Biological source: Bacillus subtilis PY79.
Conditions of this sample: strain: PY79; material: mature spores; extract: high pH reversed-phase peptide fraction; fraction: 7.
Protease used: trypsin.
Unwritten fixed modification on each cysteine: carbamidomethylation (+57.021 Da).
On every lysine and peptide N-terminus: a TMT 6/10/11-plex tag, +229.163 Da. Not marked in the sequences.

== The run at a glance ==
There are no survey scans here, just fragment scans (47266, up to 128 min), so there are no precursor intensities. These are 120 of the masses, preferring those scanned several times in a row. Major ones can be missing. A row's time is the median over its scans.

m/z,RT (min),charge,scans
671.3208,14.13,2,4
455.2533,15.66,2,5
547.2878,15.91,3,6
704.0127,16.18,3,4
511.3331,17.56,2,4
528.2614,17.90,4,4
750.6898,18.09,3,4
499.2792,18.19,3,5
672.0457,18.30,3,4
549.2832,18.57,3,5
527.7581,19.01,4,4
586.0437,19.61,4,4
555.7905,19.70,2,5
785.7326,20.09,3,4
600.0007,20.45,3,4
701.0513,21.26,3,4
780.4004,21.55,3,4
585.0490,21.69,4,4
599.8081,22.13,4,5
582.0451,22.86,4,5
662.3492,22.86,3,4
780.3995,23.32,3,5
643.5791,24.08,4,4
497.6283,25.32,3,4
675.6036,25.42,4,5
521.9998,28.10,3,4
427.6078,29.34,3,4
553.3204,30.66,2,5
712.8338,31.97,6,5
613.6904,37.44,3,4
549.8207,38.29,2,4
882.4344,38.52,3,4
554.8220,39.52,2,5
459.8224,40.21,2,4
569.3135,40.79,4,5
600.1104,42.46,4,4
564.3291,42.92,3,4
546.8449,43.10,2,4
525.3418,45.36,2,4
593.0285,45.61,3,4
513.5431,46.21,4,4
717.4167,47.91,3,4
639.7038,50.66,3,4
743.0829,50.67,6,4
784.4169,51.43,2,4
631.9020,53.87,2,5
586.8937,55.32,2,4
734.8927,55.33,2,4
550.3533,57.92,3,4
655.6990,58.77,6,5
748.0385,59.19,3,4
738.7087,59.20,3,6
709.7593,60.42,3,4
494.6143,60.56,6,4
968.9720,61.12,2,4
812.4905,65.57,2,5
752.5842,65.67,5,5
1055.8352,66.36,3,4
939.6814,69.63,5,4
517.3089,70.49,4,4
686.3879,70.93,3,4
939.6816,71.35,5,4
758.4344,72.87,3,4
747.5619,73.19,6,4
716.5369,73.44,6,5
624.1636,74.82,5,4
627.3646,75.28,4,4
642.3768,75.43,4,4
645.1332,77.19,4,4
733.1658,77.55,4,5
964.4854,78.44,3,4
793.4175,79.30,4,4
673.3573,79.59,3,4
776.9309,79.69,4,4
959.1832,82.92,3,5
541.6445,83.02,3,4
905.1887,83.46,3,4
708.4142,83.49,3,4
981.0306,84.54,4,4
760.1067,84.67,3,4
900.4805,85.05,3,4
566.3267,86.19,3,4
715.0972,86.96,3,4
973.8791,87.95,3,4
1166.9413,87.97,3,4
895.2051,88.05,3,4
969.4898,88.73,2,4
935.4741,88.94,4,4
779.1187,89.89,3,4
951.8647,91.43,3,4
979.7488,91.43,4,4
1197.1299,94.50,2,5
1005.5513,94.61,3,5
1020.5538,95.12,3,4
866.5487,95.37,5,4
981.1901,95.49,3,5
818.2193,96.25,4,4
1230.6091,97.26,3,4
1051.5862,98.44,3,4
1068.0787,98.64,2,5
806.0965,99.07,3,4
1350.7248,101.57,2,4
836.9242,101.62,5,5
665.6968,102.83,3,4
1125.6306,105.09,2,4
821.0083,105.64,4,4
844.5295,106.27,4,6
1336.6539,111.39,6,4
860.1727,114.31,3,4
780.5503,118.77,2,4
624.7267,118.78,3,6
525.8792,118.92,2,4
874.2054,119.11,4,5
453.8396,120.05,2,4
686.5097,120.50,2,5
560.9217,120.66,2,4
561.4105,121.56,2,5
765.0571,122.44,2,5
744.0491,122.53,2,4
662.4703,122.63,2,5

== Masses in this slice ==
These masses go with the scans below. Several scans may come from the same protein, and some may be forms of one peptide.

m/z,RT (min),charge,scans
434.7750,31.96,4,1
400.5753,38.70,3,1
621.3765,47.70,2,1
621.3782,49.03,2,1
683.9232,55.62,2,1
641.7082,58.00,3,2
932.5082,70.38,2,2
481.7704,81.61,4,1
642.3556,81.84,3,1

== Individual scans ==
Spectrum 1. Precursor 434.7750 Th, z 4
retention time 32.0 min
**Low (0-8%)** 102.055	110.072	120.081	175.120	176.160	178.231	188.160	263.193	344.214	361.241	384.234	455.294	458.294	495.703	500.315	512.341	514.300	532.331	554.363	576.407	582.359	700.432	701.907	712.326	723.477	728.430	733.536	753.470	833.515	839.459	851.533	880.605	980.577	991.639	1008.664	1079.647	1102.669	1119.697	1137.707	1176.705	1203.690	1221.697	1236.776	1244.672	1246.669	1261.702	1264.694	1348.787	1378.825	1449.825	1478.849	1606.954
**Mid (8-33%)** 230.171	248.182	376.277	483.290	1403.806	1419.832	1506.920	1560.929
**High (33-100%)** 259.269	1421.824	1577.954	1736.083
Ions assigned:
precursor: 1736.083
whole tag: 230.171
y1: 376.277
b3-NH3: 483.290
y5: 1137.707
y3: 880.605
y4: 1008.664
y4-NH3: 991.639
b4-NH3: 582.359
y5-H2O: 1119.697
b5: 728.430
y2: 733.536
b3: 500.315
y6: 1236.776
immonium F: 120.081
a5: 700.432
b6-NH3: 839.459
b2: 344.214
immonium E: 102.055
Candidates, best first:
- GGRVEQFKK, strong, 90%
From: Large ribosomal subunit protein bL31B (rpmE2, O34967)

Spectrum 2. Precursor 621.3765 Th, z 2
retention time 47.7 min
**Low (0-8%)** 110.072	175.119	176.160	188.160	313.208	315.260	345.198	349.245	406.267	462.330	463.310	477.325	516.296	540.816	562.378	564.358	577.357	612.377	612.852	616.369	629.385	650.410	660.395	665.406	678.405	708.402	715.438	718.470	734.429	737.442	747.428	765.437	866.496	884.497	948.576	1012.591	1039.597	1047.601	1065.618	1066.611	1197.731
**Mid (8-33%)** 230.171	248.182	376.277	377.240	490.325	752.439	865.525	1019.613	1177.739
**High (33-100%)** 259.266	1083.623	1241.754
Ions assigned:
precursor: 1241.754
whole tag: 230.171
b1: 377.240
y5: 752.439
y6: 865.525
y1: 376.277
b2: 490.325
a1: 349.245
y4: 665.406
b3: 577.357
y3: 564.358
y2: 477.325
b4: 678.405
b5: 765.437
a2: 462.330
precursor-H2O(2+): 612.377
b4-H2O: 660.395
a4: 650.410
b5-H2O: 747.428
a5: 737.442
y5-H2O: 734.429
Candidates, best first:
- FLSTSTK, very strong, 99%
From: Large ribosomal subunit protein bL31B (rpmE2, O34967)

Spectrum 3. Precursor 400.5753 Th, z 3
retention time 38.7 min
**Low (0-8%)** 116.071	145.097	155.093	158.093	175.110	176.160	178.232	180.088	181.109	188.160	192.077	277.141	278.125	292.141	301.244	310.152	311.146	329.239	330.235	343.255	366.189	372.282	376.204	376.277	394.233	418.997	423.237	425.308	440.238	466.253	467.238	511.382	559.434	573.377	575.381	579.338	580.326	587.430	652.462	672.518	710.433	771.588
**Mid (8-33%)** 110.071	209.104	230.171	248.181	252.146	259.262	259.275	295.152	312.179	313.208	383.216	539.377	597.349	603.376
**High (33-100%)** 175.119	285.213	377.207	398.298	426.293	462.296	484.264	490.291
Ions assigned:
b1: 377.207
b2: 490.291
y4: 484.264
a2: 462.296
b2-CH4SO: 426.293
y1: 175.119
y5: 597.349
whole tag: 230.171
immonium H: 110.071
b3-CH4SO: 539.377
y3: 383.216
y2: 312.179
b3: 603.376
y2-NH3: 295.152
internal AH: 209.104
y4-NH3: 467.238
y5-H2O: 579.338
y1-NH3: 158.093
internal TAH: 310.152
y3-NH3: 366.189
y5-NH3: 580.326
b4-CH4SO: 652.462
a3: 575.381
y6: 710.433
internal AH-CO: 181.109
y4-H2O: 466.253
internal TAH-H2O: 292.141
internal LTAH: 423.237
Candidates, best first:
- M(ox)ILLTAHR, very strong, 99%
From: UDP-N-acetylglucosamine 2-epimerase (mnaA, P39131)

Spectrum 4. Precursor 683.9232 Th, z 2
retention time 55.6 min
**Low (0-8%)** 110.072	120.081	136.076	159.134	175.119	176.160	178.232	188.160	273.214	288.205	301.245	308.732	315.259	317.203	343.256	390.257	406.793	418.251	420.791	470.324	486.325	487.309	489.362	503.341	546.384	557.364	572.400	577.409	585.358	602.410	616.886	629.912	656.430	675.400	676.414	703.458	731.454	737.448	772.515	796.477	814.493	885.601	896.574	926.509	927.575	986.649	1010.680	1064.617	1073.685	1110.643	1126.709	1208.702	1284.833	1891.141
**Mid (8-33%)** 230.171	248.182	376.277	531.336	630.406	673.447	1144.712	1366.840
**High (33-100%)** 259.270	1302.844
Ions assigned:
whole tag: 230.171
precursor: 1366.840
b4: 630.406
y1: 376.277
b3: 531.336
y4-CH4SO: 673.447
b5: 731.454
b2: 418.251
y3-CH4SO: 572.400
y5-CH4SO: 772.515
a3: 503.341
y2: 489.362
b1: 317.203
b6-CH4SO: 814.493
y6-CH4SO: 885.601
a4: 602.410
a2: 390.257
a5: 703.458
b7-CH4SO: 927.575
y7-CH4SO: 986.649
y4: 737.448
Candidates, best first:
- STLVTM(ox)LK, strong, 90%
From: ATP-dependent protease PrkA (prkA, P39134)

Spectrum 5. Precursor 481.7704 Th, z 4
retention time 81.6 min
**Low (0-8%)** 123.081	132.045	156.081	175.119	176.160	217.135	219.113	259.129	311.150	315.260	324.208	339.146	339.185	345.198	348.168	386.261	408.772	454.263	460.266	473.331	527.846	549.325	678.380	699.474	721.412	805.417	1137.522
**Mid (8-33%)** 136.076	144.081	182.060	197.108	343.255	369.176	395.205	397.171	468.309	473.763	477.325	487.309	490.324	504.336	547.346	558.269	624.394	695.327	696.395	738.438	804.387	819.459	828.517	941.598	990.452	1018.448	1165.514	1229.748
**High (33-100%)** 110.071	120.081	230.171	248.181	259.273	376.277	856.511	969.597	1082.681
Ions assigned:
b6: 969.597
b5: 856.511
immonium H: 110.071
whole tag: 230.171
immonium F: 120.081
b7: 1082.681
y4: 558.269
a6: 941.598
immonium Y: 136.076
a5: 828.517
y3: 395.205
b8: 1229.748
y5: 695.327
y1: 175.119
y5(2+): 348.168
Candidates, best first:
- RIVEELLFHYGYR, very strong, 98%
From: UDP-N-acetylglucosamine 2-epimerase (mnaA, P39131)

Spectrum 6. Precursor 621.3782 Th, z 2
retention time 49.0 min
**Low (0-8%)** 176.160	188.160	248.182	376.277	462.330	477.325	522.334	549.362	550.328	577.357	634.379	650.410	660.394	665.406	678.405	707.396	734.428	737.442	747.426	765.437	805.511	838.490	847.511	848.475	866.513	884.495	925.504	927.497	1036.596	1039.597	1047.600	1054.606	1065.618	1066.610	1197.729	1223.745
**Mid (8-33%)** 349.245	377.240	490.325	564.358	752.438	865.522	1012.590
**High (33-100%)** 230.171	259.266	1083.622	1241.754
The same precursor as scan 2. Recurring here: that scan's b4, b5, y1, y2, y3, y4, y5 and y6.
Ions assigned:
precursor: 1241.754
whole tag: 230.171
b1: 377.240
y5: 752.438
y6: 865.522
a1: 349.245
b2: 490.325
y3: 564.358
y1: 376.277
y4: 665.406
b3: 577.357
y2: 477.325
b4: 678.405
b5: 765.437
a2: 462.330
a4: 650.410
a3: 549.362
a5: 737.442
y5-H2O: 734.428
b4-H2O: 660.394
b5-H2O: 747.426
b6-H2O: 848.475
y6-H2O: 847.511
Candidates, best first:
- FLSTSTK, very strong, 99%
From: Large ribosomal subunit protein bL31B (rpmE2, O34967)

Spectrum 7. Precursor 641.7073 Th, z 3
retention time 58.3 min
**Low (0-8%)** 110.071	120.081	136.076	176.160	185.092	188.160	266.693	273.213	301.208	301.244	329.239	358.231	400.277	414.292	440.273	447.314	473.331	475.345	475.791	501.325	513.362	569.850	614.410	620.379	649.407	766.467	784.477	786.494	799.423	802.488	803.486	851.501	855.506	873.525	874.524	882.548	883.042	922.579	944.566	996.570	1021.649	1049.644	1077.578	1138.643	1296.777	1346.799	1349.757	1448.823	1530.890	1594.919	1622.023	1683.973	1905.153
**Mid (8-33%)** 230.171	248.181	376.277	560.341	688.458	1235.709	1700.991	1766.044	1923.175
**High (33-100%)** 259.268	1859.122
Ions assigned:
whole tag: 230.171
y1: 376.277
a1: 301.244
b1: 329.239
y12-CH4SO: 1530.890
y10: 1346.799
y5: 786.494
immonium F: 120.081
precursor-CH4SO(3+): 620.379
Candidates, best first:
- VM(ox)TVFGTRPEAIK, strong, 90%
From: UDP-N-acetylglucosamine 2-epimerase (mnaA, P39131)

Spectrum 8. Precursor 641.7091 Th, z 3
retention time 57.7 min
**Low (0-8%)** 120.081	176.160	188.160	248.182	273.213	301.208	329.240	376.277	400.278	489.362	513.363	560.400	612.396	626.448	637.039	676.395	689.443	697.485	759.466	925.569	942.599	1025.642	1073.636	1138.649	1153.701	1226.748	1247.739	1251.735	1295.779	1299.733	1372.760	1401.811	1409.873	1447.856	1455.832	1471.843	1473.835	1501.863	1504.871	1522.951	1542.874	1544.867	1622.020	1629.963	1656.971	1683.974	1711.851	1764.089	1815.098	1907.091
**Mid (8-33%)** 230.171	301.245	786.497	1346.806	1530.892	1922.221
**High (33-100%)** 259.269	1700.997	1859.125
Same precursor as scan 7. The peaks in common include that scan's b1, y1, y5 and y10.
Ions assigned:
whole tag: 230.171
y12-CH4SO: 1530.892
y10: 1346.806
a1: 301.245
y5: 786.497
y1: 376.277
b8-CH4SO: 1073.636
y3: 560.400
b1: 329.240
y11: 1447.856
y7-H2O: 1025.642
b4-CH4SO: 612.396
b10-CH4SO: 1299.733
y9: 1247.739
y6: 942.599
y6-NH3: 925.569
y2: 489.362
y4: 689.443
immonium F: 120.081
b5-CH4SO: 759.466
b4: 676.395
Candidates, best first:
- VM(ox)TVFGTRPEAIK, very strong, 99%
From: UDP-N-acetylglucosamine 2-epimerase (mnaA, P39131)
Probably mixed in: AVIIAAGAEYKK (3+, m/z 641.07): b2 400.278, b3 513.363, b4 626.448, b5 697.485, y6 1153.701, y8 1295.779

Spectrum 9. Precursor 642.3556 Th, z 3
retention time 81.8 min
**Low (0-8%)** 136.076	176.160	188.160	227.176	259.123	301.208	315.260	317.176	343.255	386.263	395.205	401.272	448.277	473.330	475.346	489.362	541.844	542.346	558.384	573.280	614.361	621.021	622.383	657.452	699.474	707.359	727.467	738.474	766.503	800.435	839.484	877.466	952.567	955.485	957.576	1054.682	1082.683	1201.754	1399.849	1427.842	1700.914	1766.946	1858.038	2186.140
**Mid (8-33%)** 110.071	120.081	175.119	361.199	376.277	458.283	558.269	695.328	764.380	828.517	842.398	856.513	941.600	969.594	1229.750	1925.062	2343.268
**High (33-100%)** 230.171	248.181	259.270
Ions assigned:
whole tag: 230.171
b5: 856.513
immonium H: 110.071
immonium F: 120.081
y5: 695.328
b6: 969.594
a5: 828.517
y4: 558.269
y6: 842.398
b8: 1229.750
a6: 941.600
y1: 175.119
immonium Y: 136.076
b7(2+) M+1: 542.346
b4: 727.467
b5-NH3: 839.484
a7: 1054.682
y7: 955.485
b7: 1082.683
b7(2+): 541.844
y3: 395.205
b6-NH3: 952.567
a8: 1201.754
a4: 699.474
Candidates, best first:
- RIVEELLFHYGYR with an M+1 precursor, strong, 90%
From: UDP-N-acetylglucosamine 2-epimerase (mnaA, P39131)

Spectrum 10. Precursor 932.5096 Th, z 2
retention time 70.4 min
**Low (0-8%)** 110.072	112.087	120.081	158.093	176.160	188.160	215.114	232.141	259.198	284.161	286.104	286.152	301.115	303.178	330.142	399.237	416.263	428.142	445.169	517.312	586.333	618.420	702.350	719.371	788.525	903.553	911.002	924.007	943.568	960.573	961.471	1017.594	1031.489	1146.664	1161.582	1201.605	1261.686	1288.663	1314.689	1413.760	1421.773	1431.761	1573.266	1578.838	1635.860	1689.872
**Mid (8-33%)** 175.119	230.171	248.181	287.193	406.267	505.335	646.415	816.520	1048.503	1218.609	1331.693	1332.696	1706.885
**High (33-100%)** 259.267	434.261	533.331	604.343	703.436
Ions assigned:
b2: 434.261
y6: 604.343
b3: 533.331
b5: 703.436
a2: 406.267
whole tag: 230.171
b1: 287.193
a3: 505.335
b4: 646.415
y13: 1218.609
y11: 1048.503
b6: 816.520
y14 M+1: 1332.696
y1: 175.119
y14: 1331.693
a6: 788.525
y10: 961.471
b7: 903.553
a1: 259.198
y3: 303.178
y12: 1161.582
y4: 416.263
y2: 232.141
y3-NH3: 286.152
y1-NH3: 158.093
a4: 618.420
precursor-NH3(2+): 924.007
y5: 517.312
b9: 1017.594
b8: 960.573
y2-NH3: 215.114
y7: 719.371
y6-H2O: 586.333
internal GQD: 301.115
internal SGGQ: 330.142
immonium F: 120.081
immonium R-NH3: 112.087
y7-NH3: 702.350
y4-NH3: 399.237
Candidates, best first:
- GFVLGISGGQDSTLAGR, very strong, 99%
From: NH(3)-dependent NAD(+) synthetase (nadE, P08164)

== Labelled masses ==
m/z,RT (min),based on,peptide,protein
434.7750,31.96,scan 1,GGRVEQFKK,rpmE2
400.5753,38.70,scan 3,M(ox)ILLTAHR,mnaA
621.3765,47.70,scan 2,FLSTSTK,rpmE2
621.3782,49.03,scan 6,FLSTSTK,rpmE2
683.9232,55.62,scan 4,STLVTM(ox)LK,prkA
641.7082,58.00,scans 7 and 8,VM(ox)TVFGTRPEAIK,mnaA
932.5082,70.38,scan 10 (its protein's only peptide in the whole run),GFVLGISGGQDSTLAGR,nadE (rests on one peptide)
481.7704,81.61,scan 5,RIVEELLFHYGYR,mnaA
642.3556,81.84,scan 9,RIVEELLFHYGYR with an M+1 precursor,mnaA

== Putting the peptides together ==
- Scans 1, 2 and 6: 2 peptides of Large ribosomal subunit protein bL31B (rpmE2, O34967). These scans cover residues 23-29 and 68-76 of its 82 residues.
- Scans 3, 5, 7, 8 and 9: 3 peptides of UDP-N-acetylglucosamine 2-epimerase (mnaA, P39131). These scans cover residues 6-18, 201-208 and 358-370 of its 380 residues.